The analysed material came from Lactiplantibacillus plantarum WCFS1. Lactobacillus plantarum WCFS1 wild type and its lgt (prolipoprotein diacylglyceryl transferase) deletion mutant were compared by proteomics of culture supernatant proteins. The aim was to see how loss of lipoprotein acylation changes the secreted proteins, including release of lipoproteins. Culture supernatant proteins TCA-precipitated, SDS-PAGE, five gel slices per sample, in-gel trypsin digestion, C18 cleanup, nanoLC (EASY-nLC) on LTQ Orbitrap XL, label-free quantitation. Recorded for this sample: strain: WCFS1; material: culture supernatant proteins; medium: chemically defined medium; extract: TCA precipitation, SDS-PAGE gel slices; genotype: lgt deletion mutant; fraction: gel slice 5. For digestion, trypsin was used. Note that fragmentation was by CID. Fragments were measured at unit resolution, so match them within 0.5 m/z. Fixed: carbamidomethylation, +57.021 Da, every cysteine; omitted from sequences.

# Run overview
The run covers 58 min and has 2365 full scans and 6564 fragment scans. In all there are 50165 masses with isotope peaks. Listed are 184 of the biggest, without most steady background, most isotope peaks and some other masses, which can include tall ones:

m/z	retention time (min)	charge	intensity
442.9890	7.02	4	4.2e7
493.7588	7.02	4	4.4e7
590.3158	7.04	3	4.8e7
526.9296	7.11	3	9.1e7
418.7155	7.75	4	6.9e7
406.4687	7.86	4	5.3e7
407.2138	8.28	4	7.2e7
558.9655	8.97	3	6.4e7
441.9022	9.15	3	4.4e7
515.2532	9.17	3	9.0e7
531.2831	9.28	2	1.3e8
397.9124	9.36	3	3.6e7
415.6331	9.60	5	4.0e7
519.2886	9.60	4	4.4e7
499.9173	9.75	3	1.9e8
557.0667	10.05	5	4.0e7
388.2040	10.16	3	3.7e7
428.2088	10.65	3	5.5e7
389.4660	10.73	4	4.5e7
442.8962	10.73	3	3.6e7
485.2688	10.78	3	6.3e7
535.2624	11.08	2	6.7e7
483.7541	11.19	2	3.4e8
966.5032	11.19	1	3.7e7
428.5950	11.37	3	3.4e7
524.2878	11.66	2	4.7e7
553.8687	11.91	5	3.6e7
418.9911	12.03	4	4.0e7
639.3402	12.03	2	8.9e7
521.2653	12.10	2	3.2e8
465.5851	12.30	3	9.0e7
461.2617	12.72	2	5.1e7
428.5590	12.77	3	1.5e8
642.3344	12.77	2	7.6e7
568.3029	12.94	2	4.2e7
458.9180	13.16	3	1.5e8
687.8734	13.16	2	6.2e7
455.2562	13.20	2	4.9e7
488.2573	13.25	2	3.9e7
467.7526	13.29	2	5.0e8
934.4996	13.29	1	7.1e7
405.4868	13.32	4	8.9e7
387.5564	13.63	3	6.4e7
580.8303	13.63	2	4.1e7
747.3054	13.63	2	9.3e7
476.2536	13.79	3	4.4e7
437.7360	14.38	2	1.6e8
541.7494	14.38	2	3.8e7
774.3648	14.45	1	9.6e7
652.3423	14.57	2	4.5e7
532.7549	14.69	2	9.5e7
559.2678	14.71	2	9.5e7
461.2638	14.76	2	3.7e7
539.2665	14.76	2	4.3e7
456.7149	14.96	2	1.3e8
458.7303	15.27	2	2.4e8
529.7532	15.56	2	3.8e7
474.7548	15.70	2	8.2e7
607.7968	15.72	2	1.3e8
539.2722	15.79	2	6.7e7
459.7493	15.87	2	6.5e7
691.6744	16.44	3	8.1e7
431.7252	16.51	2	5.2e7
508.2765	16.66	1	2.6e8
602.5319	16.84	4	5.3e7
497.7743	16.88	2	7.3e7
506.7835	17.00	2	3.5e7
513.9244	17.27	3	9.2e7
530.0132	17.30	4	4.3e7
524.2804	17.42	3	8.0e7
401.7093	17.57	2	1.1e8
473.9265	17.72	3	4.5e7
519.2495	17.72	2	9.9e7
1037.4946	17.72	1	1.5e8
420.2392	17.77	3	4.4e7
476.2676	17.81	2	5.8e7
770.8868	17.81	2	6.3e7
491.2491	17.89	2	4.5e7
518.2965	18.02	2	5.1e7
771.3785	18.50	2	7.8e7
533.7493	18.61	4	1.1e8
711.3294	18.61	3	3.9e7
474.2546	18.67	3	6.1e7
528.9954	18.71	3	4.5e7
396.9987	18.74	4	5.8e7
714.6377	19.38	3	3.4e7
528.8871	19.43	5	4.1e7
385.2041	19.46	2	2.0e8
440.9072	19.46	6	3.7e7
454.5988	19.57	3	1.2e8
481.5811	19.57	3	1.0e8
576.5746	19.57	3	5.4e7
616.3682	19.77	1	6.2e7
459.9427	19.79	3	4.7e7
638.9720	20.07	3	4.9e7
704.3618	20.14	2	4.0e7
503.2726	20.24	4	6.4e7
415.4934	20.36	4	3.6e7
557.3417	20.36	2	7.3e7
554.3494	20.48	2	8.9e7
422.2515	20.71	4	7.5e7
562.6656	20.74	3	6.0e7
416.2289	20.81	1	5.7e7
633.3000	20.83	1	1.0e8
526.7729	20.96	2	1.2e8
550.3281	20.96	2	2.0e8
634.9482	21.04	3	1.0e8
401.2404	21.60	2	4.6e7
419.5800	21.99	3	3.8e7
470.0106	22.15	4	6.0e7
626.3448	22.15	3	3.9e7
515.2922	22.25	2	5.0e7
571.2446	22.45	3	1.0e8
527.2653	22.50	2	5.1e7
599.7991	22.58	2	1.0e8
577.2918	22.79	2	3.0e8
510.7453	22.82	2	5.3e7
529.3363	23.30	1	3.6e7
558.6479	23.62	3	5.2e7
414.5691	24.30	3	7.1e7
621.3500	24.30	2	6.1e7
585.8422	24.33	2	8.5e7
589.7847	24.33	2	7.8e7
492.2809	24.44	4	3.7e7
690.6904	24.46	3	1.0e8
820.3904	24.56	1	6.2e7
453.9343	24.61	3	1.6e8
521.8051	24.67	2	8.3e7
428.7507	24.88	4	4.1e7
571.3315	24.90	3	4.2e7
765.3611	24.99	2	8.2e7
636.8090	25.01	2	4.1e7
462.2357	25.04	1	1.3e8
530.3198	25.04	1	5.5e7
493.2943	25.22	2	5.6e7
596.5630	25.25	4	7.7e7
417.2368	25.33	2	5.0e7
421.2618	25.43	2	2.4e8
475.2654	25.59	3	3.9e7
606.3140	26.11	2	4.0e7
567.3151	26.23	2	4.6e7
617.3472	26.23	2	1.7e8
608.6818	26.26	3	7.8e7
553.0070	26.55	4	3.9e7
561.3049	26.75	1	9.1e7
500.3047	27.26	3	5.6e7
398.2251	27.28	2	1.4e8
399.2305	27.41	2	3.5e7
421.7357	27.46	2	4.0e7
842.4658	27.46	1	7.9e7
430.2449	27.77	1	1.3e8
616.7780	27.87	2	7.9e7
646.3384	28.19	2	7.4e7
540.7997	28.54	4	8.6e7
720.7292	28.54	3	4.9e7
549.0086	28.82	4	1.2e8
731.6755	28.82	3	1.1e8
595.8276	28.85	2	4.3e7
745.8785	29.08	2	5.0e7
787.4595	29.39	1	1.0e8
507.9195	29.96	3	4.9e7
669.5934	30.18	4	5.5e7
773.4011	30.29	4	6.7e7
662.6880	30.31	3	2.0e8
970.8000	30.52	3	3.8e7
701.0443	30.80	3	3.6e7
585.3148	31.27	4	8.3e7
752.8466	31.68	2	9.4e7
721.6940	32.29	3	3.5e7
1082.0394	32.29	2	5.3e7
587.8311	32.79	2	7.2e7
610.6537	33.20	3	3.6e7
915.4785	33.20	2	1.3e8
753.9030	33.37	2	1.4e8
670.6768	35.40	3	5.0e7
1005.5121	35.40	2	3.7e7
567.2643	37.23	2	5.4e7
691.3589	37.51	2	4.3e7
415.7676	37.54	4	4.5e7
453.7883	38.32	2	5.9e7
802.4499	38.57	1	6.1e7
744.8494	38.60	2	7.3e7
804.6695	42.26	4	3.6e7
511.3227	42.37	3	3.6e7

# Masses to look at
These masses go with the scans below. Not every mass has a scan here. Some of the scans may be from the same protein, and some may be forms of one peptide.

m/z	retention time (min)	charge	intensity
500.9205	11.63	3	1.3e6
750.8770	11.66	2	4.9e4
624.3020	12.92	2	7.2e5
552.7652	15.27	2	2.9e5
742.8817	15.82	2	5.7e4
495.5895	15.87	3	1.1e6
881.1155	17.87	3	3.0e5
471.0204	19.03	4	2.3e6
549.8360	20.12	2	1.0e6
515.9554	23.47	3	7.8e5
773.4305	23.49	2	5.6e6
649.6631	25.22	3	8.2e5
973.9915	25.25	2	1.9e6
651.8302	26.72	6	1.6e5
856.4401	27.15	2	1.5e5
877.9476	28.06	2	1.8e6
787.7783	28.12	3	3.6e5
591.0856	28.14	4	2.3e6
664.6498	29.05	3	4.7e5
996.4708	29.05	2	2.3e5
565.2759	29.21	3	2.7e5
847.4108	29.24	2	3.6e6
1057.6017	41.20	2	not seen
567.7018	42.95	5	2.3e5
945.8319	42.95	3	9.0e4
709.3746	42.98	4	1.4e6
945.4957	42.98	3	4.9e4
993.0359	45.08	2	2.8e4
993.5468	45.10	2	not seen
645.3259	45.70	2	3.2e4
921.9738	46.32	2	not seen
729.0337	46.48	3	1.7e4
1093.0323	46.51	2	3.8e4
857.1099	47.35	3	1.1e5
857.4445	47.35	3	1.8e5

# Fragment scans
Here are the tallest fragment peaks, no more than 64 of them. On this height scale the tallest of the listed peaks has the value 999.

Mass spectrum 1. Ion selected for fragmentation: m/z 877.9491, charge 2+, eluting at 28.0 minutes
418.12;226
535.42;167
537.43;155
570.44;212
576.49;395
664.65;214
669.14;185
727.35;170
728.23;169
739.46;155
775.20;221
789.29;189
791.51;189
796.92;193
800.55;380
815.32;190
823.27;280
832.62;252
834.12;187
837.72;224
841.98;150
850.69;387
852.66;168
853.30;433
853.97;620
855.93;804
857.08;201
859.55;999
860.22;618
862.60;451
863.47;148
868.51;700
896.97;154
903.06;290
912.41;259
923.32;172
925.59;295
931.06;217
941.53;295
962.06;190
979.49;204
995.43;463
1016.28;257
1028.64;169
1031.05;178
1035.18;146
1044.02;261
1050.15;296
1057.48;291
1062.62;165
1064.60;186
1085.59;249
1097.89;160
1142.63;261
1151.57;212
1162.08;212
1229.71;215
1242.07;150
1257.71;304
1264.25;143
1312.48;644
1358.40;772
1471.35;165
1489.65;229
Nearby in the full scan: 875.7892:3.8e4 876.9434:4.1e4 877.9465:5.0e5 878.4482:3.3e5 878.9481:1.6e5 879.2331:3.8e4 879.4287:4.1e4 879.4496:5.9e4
Candidate peptides: {"VAILTDNSSDYGTGLTK": "99%"}
From: Branched-chain amino acid ABC transporter,substrate binding protein (livA, F9USB7)
Matched peaks:
* 418.12 = y4
* 576.49 = y6
* 727.35 = b7
* 739.46 = y7
* 868.51 = prec-H2O++
* 941.53 = y9
* 1028.64 = y10
* 1142.63 = y11
* 1257.71 = y12
* 1358.40 = y13
* 1489.65 = b15-H2O

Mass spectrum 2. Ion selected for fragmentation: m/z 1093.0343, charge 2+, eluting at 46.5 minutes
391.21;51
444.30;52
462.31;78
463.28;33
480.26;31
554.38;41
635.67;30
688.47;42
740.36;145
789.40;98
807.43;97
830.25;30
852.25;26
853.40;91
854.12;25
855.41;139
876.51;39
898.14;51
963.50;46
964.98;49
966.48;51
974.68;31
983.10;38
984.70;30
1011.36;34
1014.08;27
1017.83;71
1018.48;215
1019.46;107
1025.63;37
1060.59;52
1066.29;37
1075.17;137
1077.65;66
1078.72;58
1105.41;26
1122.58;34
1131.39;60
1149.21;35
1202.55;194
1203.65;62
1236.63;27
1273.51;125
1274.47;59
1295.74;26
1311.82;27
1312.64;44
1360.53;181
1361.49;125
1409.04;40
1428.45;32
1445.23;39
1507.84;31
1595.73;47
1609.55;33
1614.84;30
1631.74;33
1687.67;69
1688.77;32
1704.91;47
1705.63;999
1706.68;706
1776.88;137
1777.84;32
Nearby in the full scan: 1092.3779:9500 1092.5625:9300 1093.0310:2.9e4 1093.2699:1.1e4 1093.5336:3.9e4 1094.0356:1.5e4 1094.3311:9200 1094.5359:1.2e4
Candidate peptides: {"YGSTAPTFSALAYDSVYMIK": "99%"}
From: Branched-chain amino acid ABC transporter,substrate binding protein (livA, F9USB7)
Matched peaks:
* 480.26 = b5
* 554.38 = y4
* 740.36 = y6
* 807.43 = b8-H2O
* 853.40 = y15++
* 855.41 = y7
* 983.10 = y18++
* 1018.48 = y8
* 1019.46 = y8 isotope
* 1202.55 = y10
* 1203.65 = y10 isotope
* 1273.51 = y11
* 1274.47 = y11 isotope
* 1312.64 = b13-H2O
* 1360.53 = y12
* 1361.49 = y12 isotope
* 1507.84 = y13
* 1631.74 = b16
* 1705.63 = y15
* 1706.68 = y15 isotope
* 1776.88 = y16
* 1777.84 = y16 isotope

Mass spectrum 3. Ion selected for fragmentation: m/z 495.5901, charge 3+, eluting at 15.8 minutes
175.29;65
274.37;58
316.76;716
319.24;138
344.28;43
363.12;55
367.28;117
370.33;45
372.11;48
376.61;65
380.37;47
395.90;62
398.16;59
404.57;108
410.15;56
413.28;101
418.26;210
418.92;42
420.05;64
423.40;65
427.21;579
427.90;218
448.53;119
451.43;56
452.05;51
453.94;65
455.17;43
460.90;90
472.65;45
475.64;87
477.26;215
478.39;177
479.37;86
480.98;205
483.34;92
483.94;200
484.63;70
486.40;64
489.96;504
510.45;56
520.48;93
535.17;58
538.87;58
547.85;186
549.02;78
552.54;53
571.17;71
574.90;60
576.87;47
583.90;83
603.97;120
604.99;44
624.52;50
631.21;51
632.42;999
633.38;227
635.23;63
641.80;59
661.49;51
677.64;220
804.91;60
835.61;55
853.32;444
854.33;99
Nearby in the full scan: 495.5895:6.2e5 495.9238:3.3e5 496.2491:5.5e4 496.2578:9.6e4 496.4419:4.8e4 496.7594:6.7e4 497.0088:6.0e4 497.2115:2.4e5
Candidate peptides: {"MKLHELTPSEGSR": "99%"}
From: Large ribosomal subunit protein uL15 (rplO, Q88XW7)
Matched peaks:
* 175.29 = y1
* 316.76 = y6++
* 319.24 = y3
* 367.28 = y7++
* 418.26 = b7-H2O++
* 427.21 = b7++
* 448.53 = y4
* 475.64 = b8++
* 489.96 = prec-H2O+++
* 547.85 = y10-H2O++
* 583.90 = b10++
* 632.42 = y6
* 633.38 = y6 isotope
* 677.64 = y12++
* 853.32 = b7
* 854.33 = b7 isotope

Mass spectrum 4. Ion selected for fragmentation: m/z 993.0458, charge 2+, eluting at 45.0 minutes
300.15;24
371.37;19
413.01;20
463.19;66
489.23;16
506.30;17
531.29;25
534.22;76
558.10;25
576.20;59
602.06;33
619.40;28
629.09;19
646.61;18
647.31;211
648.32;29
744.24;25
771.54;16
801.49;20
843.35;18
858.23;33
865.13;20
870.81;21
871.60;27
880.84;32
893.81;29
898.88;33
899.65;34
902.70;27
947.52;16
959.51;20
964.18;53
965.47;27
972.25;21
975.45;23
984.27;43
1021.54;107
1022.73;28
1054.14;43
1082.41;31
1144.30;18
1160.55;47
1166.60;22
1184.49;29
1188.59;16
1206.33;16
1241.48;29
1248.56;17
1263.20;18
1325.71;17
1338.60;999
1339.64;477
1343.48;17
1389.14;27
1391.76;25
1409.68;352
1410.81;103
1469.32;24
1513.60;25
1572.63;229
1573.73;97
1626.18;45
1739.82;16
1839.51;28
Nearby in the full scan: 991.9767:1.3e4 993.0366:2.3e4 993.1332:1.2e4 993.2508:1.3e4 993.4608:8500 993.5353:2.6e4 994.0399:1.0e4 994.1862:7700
Candidate peptides: {"IDAIYAPGYYSEIGLIVK": "99%"}
From: Branched-chain amino acid ABC transporter,substrate binding protein (livA, F9USB7)
Matched peaks:
* 300.15 = b3
* 558.10 = b5-H2O
* 576.20 = b5
* 619.40 = a6
* 647.31 = b6
* 648.32 = b6 isotope
* 744.24 = b7
* 858.23 = y8
* 964.18 = b9
* 1021.54 = y9
* 1022.73 = y9 isotope
* 1166.60 = y10-H2O
* 1184.49 = y10
* 1241.48 = y11
* 1338.60 = y12
* 1339.64 = y12 isotope
* 1343.48 = b12
* 1391.76 = y13-H2O
* 1409.68 = y13
* 1410.81 = y13 isotope
* 1513.60 = b14
* 1572.63 = y14
* 1573.73 = y14 isotope

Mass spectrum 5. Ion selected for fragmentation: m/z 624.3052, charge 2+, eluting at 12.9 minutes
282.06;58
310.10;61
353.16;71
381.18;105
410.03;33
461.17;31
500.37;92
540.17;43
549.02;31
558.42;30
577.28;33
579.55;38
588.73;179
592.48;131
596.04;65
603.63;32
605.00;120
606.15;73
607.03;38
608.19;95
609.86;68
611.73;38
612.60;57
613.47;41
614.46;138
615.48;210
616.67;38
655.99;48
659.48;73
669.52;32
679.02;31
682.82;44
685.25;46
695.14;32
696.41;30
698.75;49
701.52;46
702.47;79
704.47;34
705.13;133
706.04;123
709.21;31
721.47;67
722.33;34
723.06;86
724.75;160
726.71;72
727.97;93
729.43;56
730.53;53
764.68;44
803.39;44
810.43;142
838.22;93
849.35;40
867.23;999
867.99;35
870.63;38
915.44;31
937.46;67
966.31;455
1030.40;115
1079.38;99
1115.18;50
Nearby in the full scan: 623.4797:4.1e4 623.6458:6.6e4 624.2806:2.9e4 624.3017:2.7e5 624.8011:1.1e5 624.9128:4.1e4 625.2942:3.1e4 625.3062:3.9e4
Candidate peptides: {"APIVGSDGM(ox)ADAK": "99%"}
From: Branched-chain amino acid ABC transporter,substrate binding protein (livA, F9USB7)
Matched peaks:
* 282.06 = b3
* 353.16 = a4
* 381.18 = b4
* 540.17 = y11++
* 588.73 = y12++
* 608.19 = y6
* 615.48 = prec-H2O++
* 705.13 = y7-H2O
* 810.43 = y8
* 849.35 = y9-H2O
* 867.23 = y9
* 915.44 = b10
* 966.31 = y10
* 1030.40 = b11
* 1079.38 = y11

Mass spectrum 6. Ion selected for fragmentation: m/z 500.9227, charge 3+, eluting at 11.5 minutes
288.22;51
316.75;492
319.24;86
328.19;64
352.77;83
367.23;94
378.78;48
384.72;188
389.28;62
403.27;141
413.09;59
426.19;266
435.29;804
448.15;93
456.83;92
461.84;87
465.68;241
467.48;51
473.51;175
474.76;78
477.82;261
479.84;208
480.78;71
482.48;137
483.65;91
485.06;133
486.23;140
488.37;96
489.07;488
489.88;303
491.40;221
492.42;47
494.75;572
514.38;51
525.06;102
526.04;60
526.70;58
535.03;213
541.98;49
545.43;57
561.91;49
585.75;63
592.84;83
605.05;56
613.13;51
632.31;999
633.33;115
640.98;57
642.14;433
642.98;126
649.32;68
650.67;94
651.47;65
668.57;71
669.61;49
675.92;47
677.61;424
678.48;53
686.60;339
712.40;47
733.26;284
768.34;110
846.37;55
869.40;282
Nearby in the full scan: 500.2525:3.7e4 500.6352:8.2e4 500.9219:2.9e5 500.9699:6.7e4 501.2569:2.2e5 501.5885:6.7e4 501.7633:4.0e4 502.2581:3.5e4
Relative to scan 3, this peptide measures about 16.00 Da heavier. The peaks in common include scan 3's y3, y4, y6, y6++, y7++ and y12++. Shifted by that mass, divided by the ion's charge: scan 3's b7 to 869.40, b7++ to 435.29.
Candidate peptides: {"M(ox)KLHELTPSEGSR": "99%"}
From: Large ribosomal subunit protein uL15 (rplO, Q88XW7)
Matched peaks:
* 316.75 = y6++
* 319.24 = y3
* 367.23 = y7++
* 384.72 = b6++
* 389.28 = b3
* 426.19 = b7-H2O++
* 435.29 = b7++
* 448.15 = y4
* 488.37 = y9++
* 535.03 = y5
* 632.31 = y6
* 633.33 = y6 isotope
* 677.61 = y12++
* 733.26 = y7
* 768.34 = b6
* 846.37 = y8
* 869.40 = b7

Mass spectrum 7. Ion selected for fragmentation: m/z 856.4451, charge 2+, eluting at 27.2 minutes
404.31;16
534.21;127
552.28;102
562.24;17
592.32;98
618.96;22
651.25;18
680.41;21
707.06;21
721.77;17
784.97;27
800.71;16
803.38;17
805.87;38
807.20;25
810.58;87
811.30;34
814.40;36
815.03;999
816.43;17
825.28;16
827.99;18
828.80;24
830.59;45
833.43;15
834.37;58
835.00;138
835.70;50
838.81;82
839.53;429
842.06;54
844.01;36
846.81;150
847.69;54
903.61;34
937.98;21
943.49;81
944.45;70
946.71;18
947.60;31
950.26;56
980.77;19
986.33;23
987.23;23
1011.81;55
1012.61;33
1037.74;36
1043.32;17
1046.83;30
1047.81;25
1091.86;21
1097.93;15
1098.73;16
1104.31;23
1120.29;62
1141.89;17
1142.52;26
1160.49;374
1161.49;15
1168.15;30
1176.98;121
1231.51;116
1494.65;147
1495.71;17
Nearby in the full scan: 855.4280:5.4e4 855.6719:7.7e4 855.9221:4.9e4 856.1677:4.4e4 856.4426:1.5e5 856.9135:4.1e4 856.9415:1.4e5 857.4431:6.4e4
Candidate peptides: {"(pyro)-QAGIKAPIVGSDGMADAK": "99%"}
From: Branched-chain amino acid ABC transporter,substrate binding protein (livA, F9USB7)
Matched peaks:
* 534.21 = b6-H2O
* 552.28 = b6
* 592.32 = y6
* 680.41 = y14++
* 950.26 = y10
* 1142.52 = y12-H2O
* 1160.49 = y12
* 1161.49 = y12 isotope
* 1231.51 = y13
* 1494.65 = b16
* 1495.71 = b16 isotope

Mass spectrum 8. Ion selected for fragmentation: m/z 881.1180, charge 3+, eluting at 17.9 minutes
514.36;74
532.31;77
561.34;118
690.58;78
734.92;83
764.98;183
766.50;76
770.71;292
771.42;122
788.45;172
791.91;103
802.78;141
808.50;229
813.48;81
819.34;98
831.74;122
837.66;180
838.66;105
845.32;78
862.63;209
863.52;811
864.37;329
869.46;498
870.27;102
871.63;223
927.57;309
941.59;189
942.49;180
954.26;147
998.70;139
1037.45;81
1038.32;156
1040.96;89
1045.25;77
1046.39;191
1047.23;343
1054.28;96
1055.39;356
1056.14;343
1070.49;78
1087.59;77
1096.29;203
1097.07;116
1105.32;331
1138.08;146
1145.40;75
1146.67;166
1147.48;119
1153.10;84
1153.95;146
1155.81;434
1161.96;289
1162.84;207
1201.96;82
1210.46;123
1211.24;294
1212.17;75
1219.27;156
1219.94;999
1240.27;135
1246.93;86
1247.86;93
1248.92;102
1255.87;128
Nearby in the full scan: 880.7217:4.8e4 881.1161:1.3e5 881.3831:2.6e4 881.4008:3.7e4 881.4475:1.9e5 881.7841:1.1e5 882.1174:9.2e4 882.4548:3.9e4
Candidate peptides: {"SETLTKTTTTINHFGKLTPM(ox)MDR as its M+2 isotope": "30%", "SNIDTLTVNVNSGLM(ox)FGQINAQMR as its M+2 isotope": "15%", "SN(deam)IDTLTVNVNSGLM(ox)FGQINAQMR as its M+1 isotope": "10%"}
Matched peaks (first sequence):
* 514.36 = b5-H2O
* 532.31 = b5
* 766.50 = y6
* 788.45 = y13++ or b14++
* 845.32 = b8-NH3
* 862.63 = b8
* 1105.32 = y19++
* 1161.96 = y20++

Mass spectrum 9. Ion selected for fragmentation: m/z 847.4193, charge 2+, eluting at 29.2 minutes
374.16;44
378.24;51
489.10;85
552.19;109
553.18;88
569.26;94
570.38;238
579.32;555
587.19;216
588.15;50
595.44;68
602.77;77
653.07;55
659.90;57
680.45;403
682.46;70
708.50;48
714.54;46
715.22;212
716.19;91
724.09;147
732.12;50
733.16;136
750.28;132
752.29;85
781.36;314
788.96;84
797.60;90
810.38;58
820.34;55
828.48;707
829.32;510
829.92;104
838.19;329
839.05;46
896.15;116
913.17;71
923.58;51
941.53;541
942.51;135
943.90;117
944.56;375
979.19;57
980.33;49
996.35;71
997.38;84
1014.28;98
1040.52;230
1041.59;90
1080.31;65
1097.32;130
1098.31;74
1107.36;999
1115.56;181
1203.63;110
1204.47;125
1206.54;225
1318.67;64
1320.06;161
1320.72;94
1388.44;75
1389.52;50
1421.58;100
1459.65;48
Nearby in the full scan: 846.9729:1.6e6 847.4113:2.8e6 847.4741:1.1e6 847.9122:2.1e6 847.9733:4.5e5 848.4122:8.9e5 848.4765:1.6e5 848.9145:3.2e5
Candidate peptides: {"SNATNVYYTTPFSTK": "90%"}
From: Branched-chain amino acid ABC transporter,substrate binding protein (livA, F9USB7)
Matched peaks:
* 374.16 = b4
* 569.26 = b6-H2O
* 579.32 = y5
* 587.19 = b6
* 588.15 = b6 isotope
* 680.45 = y6
* 750.28 = b7
* 781.36 = y7
* 838.19 = prec-H2O++
* 944.56 = y8
* 996.35 = b9-H2O
* 997.38 = b9-NH3
* 1014.28 = b9
* 1107.36 = y9
* 1115.56 = b10
* 1206.54 = y10
* 1320.72 = y11
* 1421.58 = y12

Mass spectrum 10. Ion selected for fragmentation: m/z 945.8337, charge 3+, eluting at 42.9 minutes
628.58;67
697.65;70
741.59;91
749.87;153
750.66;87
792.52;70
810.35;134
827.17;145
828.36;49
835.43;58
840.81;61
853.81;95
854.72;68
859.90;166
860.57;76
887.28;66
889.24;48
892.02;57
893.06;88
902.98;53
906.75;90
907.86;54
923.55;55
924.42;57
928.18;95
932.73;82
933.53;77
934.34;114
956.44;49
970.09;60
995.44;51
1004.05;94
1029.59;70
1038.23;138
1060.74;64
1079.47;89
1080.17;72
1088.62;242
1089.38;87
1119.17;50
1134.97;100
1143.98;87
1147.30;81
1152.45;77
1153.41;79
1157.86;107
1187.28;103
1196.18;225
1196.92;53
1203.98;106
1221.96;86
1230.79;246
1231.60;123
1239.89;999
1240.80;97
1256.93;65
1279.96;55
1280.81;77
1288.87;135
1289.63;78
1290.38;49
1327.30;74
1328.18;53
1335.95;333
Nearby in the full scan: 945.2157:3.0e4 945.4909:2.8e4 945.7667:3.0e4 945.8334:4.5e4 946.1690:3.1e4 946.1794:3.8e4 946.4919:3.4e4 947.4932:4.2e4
Candidate peptides: {"GTVVSSQTFQEGDKDFNAILTALKHK as its M+1 isotope": "99%"}
From: Branched-chain amino acid ABC transporter,substrate binding protein (livA, F9USB7)
Matched peaks:
* 749.87 = y13++
* 792.52 = y7-H2O
* 810.35 = y7
* 827.17 = y15-H2O++ or y22+++
* 859.90 = y23+++
* 893.06 = y24+++
* 923.55 = y8
* 1004.05 = b19-H2O++
* 1038.23 = y18++
* 1088.62 = y19++
* 1187.28 = y21-H2O++
* 1196.18 = y21++
* 1230.79 = y22-H2O++
* 1239.89 = y22++
* 1335.95 = b25-H2O++

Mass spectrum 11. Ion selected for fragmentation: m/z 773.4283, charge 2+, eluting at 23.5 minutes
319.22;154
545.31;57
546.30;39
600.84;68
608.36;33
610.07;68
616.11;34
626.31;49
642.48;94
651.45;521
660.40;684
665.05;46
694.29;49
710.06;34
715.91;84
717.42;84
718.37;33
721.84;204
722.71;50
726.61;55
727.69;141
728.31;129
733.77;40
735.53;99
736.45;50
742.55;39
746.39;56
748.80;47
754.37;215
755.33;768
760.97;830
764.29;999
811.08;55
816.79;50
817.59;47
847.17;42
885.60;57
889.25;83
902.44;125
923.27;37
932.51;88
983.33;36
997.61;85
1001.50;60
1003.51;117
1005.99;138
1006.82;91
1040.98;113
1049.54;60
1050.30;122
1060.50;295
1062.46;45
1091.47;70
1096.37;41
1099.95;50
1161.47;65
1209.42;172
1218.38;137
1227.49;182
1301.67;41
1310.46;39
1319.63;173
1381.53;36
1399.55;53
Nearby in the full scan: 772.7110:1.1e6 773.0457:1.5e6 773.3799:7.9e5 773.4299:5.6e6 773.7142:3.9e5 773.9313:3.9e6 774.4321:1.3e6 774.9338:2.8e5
Candidate peptides: {"IITGTGTQGGDLITAK": "99%"}
From: Cell surface protein, CscC family (lp_3676, F9ULL9)
Matched peaks:
* 319.22 = y3
* 545.31 = y5
* 626.31 = b7-H2O
* 651.45 = y14-H2O++
* 660.40 = y6 or y14++
* 717.42 = y7
* 718.37 = y7 isotope
* 754.37 = b8-H2O
* 755.33 = b8-NH3
* 764.29 = prec-H2O++
* 902.44 = y9
* 983.33 = b11-H2O
* 1001.50 = b11
* 1003.51 = y10
* 1060.50 = y11
* 1161.47 = y12
* 1227.49 = b13
* 1301.67 = y14-H2O
* 1319.63 = y14
* 1399.55 = b15

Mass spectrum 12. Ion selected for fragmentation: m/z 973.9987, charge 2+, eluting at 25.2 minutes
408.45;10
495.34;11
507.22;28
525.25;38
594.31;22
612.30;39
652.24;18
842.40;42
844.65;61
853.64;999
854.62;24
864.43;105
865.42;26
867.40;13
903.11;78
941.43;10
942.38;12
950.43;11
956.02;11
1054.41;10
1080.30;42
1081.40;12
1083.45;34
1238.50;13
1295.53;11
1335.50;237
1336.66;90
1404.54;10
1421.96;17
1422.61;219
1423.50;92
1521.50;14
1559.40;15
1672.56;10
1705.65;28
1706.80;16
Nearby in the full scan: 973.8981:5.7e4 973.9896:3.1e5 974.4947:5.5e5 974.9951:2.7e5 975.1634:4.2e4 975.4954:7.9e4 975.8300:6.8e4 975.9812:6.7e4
Candidate peptides: {"AAVPSVSPSATDPDYTLQK": "99%"}
From: Branched-chain amino acid ABC transporter,substrate binding protein (livA, F9USB7)
Matched peaks:
* 507.22 = b6-H2O
* 525.25 = b6
* 594.31 = b7-H2O
* 612.30 = b7
* 652.24 = y5
* 853.64 = y16++
* 864.43 = y7
* 865.42 = y7 isotope
* 867.40 = b10
* 903.11 = y17++
* 950.43 = b11-H2O
* 1080.30 = y9
* 1081.40 = y9 isotope
* 1083.45 = b12
* 1295.53 = b14
* 1335.50 = y12
* 1336.66 = y12 isotope
* 1404.54 = y13-H2O
* 1422.61 = y13
* 1423.50 = y13 isotope
* 1705.65 = y16
* 1706.80 = y16 isotope

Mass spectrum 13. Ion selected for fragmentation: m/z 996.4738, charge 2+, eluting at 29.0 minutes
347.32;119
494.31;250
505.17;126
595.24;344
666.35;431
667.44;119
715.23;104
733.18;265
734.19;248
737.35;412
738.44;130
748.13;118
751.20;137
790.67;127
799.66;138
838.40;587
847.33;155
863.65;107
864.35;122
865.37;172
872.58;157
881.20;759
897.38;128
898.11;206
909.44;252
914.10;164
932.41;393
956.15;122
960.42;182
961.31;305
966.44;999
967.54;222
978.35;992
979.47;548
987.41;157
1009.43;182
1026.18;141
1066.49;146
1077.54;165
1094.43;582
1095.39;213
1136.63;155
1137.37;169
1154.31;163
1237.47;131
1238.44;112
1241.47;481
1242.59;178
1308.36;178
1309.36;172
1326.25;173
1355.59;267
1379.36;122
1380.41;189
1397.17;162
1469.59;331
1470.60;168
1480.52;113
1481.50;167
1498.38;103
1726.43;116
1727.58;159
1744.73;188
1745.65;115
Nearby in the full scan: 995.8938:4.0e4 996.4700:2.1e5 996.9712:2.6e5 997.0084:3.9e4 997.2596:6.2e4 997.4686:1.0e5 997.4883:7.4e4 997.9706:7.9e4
Candidate peptides: {"ACYQNNFQGATAATFVTK": "99%"}
From: Branched-chain amino acid ABC transporter,substrate binding protein (livA, F9USB7)
Matched peaks:
* 494.31 = y4
* 505.17 = b4-H2O
* 595.24 = y5
* 666.35 = y6
* 667.44 = y6 isotope
* 733.18 = b6-H2O
* 737.35 = y7
* 738.44 = y7 isotope
* 751.20 = b6
* 838.40 = y8
* 881.20 = y16++ or b7-NH3
* 909.44 = y9
* 961.31 = y17++
* 966.44 = y10
* 967.54 = y10 isotope
* 987.41 = prec-H2O++
* 1009.43 = b8-NH3
* 1094.43 = y11
* 1095.39 = y11 isotope
* 1137.37 = b10-NH3
* 1154.31 = b10
* 1237.47 = b11-H2O
* 1241.47 = y12
* 1242.59 = y12 isotope
* 1355.59 = y13
* 1380.41 = b13-NH3
* 1469.59 = y14
* 1470.60 = y14 isotope
* 1480.52 = b14-H2O
* 1481.50 = b14-NH3
* 1727.58 = b16-NH3
* 1744.73 = b16
* 1745.65 = b16 isotope

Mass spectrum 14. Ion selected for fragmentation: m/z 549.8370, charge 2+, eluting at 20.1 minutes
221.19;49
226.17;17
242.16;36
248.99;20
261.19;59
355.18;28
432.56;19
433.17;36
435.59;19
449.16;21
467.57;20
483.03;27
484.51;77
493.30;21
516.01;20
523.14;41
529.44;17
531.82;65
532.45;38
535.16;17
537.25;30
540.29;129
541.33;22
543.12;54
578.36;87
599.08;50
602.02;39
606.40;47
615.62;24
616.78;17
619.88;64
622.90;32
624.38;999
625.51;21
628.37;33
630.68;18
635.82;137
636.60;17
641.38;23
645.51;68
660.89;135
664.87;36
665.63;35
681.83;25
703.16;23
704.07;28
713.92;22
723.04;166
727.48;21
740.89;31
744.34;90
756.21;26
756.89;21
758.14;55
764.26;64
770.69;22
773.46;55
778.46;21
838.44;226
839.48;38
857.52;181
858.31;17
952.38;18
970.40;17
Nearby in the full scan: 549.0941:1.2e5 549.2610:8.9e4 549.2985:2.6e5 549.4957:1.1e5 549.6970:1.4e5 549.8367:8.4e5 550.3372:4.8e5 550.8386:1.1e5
Candidate peptides: {"IQLVIRDNK": "99%"}
From: Branched-chain amino acid ABC transporter,substrate binding protein (livA, F9USB7)
Matched peaks:
* 242.16 = b2
* 261.19 = y2
* 355.18 = b3
* 628.37 = y5-NH3
* 744.34 = y6
* 838.44 = b7
* 857.52 = y7

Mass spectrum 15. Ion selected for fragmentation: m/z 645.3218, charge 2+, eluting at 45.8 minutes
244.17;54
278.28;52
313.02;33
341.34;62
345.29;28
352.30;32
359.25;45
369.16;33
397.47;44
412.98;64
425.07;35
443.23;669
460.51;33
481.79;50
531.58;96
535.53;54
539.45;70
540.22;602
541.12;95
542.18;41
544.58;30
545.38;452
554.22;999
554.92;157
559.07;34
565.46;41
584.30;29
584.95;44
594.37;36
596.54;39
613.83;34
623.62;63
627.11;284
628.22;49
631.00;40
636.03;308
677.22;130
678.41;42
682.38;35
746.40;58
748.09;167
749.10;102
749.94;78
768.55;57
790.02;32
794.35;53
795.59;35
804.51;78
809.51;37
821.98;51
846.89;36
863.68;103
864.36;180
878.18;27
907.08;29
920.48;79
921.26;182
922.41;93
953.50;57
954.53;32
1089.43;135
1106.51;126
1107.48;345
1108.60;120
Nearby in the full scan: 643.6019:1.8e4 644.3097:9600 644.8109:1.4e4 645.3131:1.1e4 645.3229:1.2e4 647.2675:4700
Candidate peptides: unassigned

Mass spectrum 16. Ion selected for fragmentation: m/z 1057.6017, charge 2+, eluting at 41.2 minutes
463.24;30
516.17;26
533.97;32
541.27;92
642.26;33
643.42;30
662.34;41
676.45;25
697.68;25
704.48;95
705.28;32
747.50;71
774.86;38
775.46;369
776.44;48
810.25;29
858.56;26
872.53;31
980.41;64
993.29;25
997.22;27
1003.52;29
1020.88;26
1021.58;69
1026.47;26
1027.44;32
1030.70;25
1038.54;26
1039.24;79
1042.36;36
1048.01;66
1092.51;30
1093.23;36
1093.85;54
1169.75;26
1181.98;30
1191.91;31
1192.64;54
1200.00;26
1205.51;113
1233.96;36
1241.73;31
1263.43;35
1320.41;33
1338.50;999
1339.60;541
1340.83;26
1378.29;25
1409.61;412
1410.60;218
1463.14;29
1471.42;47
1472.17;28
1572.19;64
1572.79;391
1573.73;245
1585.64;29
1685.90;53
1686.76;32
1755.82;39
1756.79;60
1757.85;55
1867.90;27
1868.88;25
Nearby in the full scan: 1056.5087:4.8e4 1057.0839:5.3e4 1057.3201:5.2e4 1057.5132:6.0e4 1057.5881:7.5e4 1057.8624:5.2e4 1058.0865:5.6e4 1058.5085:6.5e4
Candidate peptides: {"KIDAIYAPGYYSEIGLIVK as its M+1 isotope": "99%"}
From: Branched-chain amino acid ABC transporter,substrate binding protein (livA, F9USB7)
Matched peaks:
* 541.27 = b5
* 642.26 = y6
* 676.45 = a6
* 704.48 = b6
* 705.28 = b6 isotope
* 747.50 = a7
* 775.46 = b7
* 776.44 = b7 isotope
* 858.56 = y8
* 872.53 = b8
* 1003.52 = y9-H2O
* 1021.58 = y9
* 1048.01 = prec-H2O++
* 1092.51 = b10
* 1241.73 = y11
* 1338.50 = y12
* 1339.60 = y12 isotope
* 1409.61 = y13
* 1410.60 = y13 isotope
* 1572.79 = y14
* 1573.73 = y14 isotope
* 1685.90 = y15
* 1686.76 = y15 isotope
* 1756.79 = y16
* 1757.85 = y16 isotope
* 1867.90 = b17
* 1868.88 = b17 isotope

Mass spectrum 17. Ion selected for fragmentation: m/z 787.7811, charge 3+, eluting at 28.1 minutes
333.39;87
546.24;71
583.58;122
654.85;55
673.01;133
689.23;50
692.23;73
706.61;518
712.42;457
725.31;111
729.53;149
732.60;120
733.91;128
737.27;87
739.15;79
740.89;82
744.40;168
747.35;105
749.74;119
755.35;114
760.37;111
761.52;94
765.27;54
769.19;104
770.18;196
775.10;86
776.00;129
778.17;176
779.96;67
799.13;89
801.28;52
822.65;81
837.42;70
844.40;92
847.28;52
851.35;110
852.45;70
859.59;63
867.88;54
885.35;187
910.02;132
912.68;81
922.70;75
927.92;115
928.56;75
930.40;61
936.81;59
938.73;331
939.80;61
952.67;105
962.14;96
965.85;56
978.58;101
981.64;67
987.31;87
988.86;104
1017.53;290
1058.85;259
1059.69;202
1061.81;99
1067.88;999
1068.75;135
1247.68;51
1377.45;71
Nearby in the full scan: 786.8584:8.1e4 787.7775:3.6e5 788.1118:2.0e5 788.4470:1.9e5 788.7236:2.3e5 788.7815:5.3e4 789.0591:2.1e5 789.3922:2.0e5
Candidate peptides: {"IITGTGTQGGDLITAKFGNQIKK": "90%"}
From: Cell surface protein, CscC family (lp_3676, F9ULL9)
Matched peaks:
* 706.61 = y21-H2O+++
* 712.42 = y21+++
* 729.53 = y13-H2O++
* 755.35 = b8-NH3 or b16-H2O++
* 859.59 = y16++
* 910.02 = y17++
* 938.73 = y18++
* 978.58 = b20-H2O++
* 988.86 = y19++
* 1017.53 = y20++
* 1067.88 = y21++
* 1247.68 = y11

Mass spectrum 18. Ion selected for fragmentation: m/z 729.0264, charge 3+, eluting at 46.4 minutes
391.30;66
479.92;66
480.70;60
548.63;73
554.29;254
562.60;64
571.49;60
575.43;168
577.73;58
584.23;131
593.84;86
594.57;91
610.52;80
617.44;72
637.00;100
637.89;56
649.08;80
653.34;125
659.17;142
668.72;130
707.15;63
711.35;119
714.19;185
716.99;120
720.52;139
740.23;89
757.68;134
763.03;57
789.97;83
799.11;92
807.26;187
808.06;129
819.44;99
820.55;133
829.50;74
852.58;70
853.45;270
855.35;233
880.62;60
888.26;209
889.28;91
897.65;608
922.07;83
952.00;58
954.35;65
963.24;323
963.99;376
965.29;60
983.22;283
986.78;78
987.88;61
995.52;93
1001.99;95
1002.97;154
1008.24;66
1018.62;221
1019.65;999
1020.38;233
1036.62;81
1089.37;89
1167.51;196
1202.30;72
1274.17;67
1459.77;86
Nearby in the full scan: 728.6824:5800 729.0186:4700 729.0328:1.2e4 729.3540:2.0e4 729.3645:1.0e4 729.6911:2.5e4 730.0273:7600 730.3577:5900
Same neutral mass as scan 2, at another charge and at about the same time. Shared peaks include that scan's y4, y6, y7, y15++ and y18++.
Candidate peptides: {"YGSTAPTFSALAYDSVYMIK": "99%"}
From: Branched-chain amino acid ABC transporter,substrate binding protein (livA, F9USB7)
Matched peaks:
* 391.30 = y3
* 554.29 = y4
* 575.43 = b12-H2O++
* 584.23 = b12++
* 653.34 = y5
* 740.23 = y6
* 807.26 = b8-H2O or b16-H2O++
* 853.45 = y15++
* 855.35 = y7
* 897.65 = b17++
* 954.35 = b18-H2O++
* 963.24 = b18++
* 983.22 = y18++
* 1019.65 = b19++
* 1089.37 = y9
* 1167.51 = b12

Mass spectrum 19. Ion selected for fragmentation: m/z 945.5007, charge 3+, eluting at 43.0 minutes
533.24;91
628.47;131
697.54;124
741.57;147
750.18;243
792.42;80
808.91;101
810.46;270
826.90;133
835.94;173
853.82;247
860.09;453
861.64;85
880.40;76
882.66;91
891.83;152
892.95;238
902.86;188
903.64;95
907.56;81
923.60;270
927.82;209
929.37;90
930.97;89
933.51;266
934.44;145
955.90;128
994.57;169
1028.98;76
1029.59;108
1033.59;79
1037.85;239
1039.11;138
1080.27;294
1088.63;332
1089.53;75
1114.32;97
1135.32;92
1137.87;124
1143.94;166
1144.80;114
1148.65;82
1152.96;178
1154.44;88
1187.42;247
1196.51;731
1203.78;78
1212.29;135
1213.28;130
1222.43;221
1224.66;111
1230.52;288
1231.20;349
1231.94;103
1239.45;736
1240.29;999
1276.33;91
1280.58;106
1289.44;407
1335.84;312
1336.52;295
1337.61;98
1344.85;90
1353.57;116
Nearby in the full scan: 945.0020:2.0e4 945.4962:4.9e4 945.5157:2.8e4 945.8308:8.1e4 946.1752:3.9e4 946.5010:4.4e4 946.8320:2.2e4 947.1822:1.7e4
Candidate peptides: {"GTVVSSQTFQEGDKDFNAILTALKHK": "99%"}
From: Branched-chain amino acid ABC transporter,substrate binding protein (livA, F9USB7)
Matched peaks:
* 628.47 = y11++
* 697.54 = y6
* 750.18 = y13++
* 792.42 = y7-H2O
* 810.46 = y7
* 826.90 = y22+++ or y15-H2O++
* 835.94 = y15++
* 860.09 = y23+++
* 892.95 = y24+++
* 907.56 = b9
* 923.60 = y8
* 994.57 = y9
* 1028.98 = y18-H2O++
* 1037.85 = y18++
* 1088.63 = y19++
* 1196.51 = y21++
* 1212.29 = b23++
* 1239.45 = y22++
* 1276.33 = b24++
* 1289.44 = y23++
* 1335.84 = b25-H2O++
* 1336.52 = b13
* 1337.61 = b13 isotope
* 1344.85 = b25++

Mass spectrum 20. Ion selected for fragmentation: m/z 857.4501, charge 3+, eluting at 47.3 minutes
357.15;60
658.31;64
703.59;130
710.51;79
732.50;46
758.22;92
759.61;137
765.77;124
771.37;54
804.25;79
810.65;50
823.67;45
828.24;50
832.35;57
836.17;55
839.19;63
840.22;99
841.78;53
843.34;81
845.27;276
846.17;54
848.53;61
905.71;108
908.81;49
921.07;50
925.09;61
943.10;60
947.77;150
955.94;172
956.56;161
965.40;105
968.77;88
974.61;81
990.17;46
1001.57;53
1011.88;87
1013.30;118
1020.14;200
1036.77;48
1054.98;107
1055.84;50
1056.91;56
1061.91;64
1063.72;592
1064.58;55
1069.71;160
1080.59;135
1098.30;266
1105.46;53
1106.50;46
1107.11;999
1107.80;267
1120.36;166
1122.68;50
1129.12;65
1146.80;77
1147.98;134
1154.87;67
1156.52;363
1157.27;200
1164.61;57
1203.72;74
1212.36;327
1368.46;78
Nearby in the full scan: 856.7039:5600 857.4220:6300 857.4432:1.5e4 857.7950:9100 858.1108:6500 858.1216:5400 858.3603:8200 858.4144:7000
Candidate peptides: {"GTVVSSQTFQEGDKDFNAILTALK as its M+1 isotope": "99%"}
From: Branched-chain amino acid ABC transporter,substrate binding protein (livA, F9USB7)
Matched peaks:
* 357.15 = b4
* 658.31 = y6
* 703.59 = y13++
* 843.34 = y8
* 905.71 = y16++
* 921.07 = b17++
* 955.94 = y17++
* 1013.30 = b19++
* 1020.14 = y18++
* 1054.98 = y19-NH3++ or y19-H2O++
* 1063.72 = y19++
* 1069.71 = b20++
* 1105.46 = y10
* 1106.50 = y10 isotope
* 1107.11 = y20++
* 1120.36 = b21++
* 1156.52 = y21++
* 1164.61 = b11
* 1212.36 = b23++

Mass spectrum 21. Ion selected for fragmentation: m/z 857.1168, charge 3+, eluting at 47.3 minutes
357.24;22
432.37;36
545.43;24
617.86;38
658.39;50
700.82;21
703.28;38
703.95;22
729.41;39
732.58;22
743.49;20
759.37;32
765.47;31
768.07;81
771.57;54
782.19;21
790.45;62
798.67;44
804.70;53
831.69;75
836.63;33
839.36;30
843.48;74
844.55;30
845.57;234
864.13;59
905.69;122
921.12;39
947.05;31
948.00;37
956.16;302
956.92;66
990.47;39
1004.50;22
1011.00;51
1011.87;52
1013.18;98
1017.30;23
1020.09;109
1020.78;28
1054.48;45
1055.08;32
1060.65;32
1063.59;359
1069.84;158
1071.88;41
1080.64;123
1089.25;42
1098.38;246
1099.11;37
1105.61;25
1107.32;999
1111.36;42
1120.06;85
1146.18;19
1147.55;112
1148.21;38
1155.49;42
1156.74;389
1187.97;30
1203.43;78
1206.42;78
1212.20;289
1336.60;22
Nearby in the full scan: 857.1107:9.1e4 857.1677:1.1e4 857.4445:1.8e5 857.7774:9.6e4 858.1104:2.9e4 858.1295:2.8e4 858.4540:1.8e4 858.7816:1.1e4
Against scan 19, the neutral mass is about 265.15 Da lighter. Recurring here: that scan's b13 and b23++. Moved by the same mass, divided by the ion's charge: scan 19's y6 to 432.37 (y4 here), y7 to 545.43 (y5 here), y8 to 658.39 (y6 here), y9 to 729.41 (y7 here), y18++ to 905.69 (y16++ here).
Candidate peptides: {"GTVVSSQTFQEGDKDFNAILTALK": "99%"}
From: Branched-chain amino acid ABC transporter,substrate binding protein (livA, F9USB7)
Matched peaks:
* 357.24 = b4
* 432.37 = y4
* 545.43 = y5
* 658.39 = y6
* 729.41 = y7
* 768.07 = y14++
* 790.45 = b15++
* 843.48 = y8
* 844.55 = y8 isotope
* 864.13 = b16++
* 905.69 = y16++
* 921.12 = b17++
* 956.16 = y17++
* 990.47 = y9
* 1013.18 = b19++
* 1020.09 = y18++
* 1063.59 = y19++
* 1069.84 = b20++
* 1098.38 = y20-H2O++ or y20-NH3++
* 1105.61 = y10
* 1107.32 = y20++
* 1120.06 = b21++
* 1147.55 = b11-NH3 or y21-H2O++
* 1156.74 = y21++
* 1206.42 = y22++
* 1212.20 = b23++
* 1336.60 = b13

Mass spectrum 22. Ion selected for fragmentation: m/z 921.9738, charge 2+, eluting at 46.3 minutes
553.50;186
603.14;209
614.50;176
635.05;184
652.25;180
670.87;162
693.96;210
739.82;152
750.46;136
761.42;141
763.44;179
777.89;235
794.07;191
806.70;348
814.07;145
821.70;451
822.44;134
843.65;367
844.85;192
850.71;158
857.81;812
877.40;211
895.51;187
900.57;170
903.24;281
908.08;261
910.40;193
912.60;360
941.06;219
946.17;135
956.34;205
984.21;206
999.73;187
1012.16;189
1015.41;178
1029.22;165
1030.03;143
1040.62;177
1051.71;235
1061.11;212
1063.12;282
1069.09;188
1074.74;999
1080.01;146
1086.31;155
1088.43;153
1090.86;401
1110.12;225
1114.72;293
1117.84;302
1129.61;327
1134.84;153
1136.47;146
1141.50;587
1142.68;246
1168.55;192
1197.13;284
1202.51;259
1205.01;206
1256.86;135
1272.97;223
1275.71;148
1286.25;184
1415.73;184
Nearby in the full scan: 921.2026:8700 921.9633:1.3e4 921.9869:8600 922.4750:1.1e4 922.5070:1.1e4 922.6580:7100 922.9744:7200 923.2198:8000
Candidate peptides: no peptide assigned

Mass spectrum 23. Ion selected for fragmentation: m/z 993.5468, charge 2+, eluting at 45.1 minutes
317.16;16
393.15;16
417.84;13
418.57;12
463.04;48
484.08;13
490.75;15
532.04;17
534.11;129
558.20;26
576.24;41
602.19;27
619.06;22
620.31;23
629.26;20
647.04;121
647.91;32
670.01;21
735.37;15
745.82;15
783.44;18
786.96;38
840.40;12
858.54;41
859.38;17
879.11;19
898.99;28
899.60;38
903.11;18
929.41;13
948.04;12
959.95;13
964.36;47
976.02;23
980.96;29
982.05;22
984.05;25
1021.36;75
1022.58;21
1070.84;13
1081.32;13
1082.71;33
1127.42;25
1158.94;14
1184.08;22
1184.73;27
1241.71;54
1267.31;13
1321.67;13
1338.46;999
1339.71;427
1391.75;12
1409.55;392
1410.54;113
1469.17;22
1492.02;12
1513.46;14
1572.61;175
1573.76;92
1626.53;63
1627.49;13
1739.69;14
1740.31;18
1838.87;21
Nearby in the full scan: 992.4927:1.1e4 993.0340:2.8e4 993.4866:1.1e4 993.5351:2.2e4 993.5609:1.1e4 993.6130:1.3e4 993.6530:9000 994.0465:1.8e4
Candidate peptides: {"IDAIYAPGYYSEIGLIVK as its M+1 isotope": "99%"}
From: Branched-chain amino acid ABC transporter,substrate binding protein (livA, F9USB7)
Matched peaks:
* 558.20 = b5-H2O
* 576.24 = b5
* 619.06 = a6
* 647.04 = b6
* 647.91 = b6 isotope
* 670.01 = y12++
* 786.96 = y14++
* 858.54 = y8
* 859.38 = y8 isotope
* 964.36 = b9
* 984.05 = prec-H2O++
* 1021.36 = y9
* 1127.42 = b10
* 1184.73 = y10
* 1241.71 = y11
* 1338.46 = y12
* 1409.55 = y13
* 1410.54 = y13 isotope
* 1572.61 = y14
* 1573.76 = y14 isotope
* 1626.53 = b15
* 1627.49 = b15 isotope
* 1838.87 = b17

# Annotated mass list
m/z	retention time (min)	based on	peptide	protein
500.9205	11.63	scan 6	M(ox)KLHELTPSEGSR	rplO
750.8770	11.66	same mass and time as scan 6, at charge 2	M(ox)KLHELTPSEGSR	rplO
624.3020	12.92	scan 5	APIVGSDGM(ox)ADAK	livA
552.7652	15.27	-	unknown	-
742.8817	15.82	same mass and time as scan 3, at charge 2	MKLHELTPSEGSR	rplO
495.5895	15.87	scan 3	MKLHELTPSEGSR	rplO
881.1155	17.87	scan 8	SETLTKTTTTINHFGKLTPM(ox)MDR as its M+2 isotope (only a guess)	-
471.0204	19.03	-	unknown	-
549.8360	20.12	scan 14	IQLVIRDNK	livA
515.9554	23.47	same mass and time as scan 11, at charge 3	IITGTGTQGGDLITAK	Cell surface protein, CscC family (F9ULL9)
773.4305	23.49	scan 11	IITGTGTQGGDLITAK	Cell surface protein, CscC family (F9ULL9)
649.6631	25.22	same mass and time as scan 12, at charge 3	AAVPSVSPSATDPDYTLQK	livA
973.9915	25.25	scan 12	AAVPSVSPSATDPDYTLQK	livA
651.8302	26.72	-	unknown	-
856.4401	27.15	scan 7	(pyro)-QAGIKAPIVGSDGMADAK	livA
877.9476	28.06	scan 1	VAILTDNSSDYGTGLTK	livA
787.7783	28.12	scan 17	IITGTGTQGGDLITAKFGNQIKK	Cell surface protein, CscC family (F9ULL9)
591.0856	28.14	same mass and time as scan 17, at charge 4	IITGTGTQGGDLITAKFGNQIKK	Cell surface protein, CscC family (F9ULL9)
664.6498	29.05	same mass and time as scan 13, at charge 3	ACYQNNFQGATAATFVTK	livA
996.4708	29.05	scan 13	ACYQNNFQGATAATFVTK	livA
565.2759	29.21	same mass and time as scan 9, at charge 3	SNATNVYYTTPFSTK	livA
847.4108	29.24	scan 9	SNATNVYYTTPFSTK	livA
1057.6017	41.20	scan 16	KIDAIYAPGYYSEIGLIVK as its M+1 isotope	livA
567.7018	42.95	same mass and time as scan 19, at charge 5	GTVVSSQTFQEGDKDFNAILTALKHK	livA
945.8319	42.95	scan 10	GTVVSSQTFQEGDKDFNAILTALKHK as its M+1 isotope	livA
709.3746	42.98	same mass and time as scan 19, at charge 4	GTVVSSQTFQEGDKDFNAILTALKHK	livA
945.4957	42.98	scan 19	GTVVSSQTFQEGDKDFNAILTALKHK	livA
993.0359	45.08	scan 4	IDAIYAPGYYSEIGLIVK	livA
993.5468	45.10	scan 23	IDAIYAPGYYSEIGLIVK as its M+1 isotope	livA
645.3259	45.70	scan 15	unknown	-
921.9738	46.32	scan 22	unknown	-
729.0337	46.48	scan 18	YGSTAPTFSALAYDSVYMIK	livA
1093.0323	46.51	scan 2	YGSTAPTFSALAYDSVYMIK	livA
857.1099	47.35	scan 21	GTVVSSQTFQEGDKDFNAILTALK	livA
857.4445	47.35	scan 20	GTVVSSQTFQEGDKDFNAILTALK as its M+1 isotope	livA

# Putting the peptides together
- Scans 1, 2, 4, 5, 7, 9, 10, 12, 13, 14, 16, 18, 19, 20, 21 and 23: 12 peptides of Branched-chain amino acid ABC transporter,substrate binding protein (livA, F9USB7). These scans cover residues 86-94, 135-153, 164-181, 188-204, 212-256, 260-277, 285-299 and 318-337 of its 397 residues.
- Scans 11 and 17: 2 peptides of Cell surface protein, CscC family (lp_3676, F9ULL9). These scans cover residues 190-212 of its 512 residues.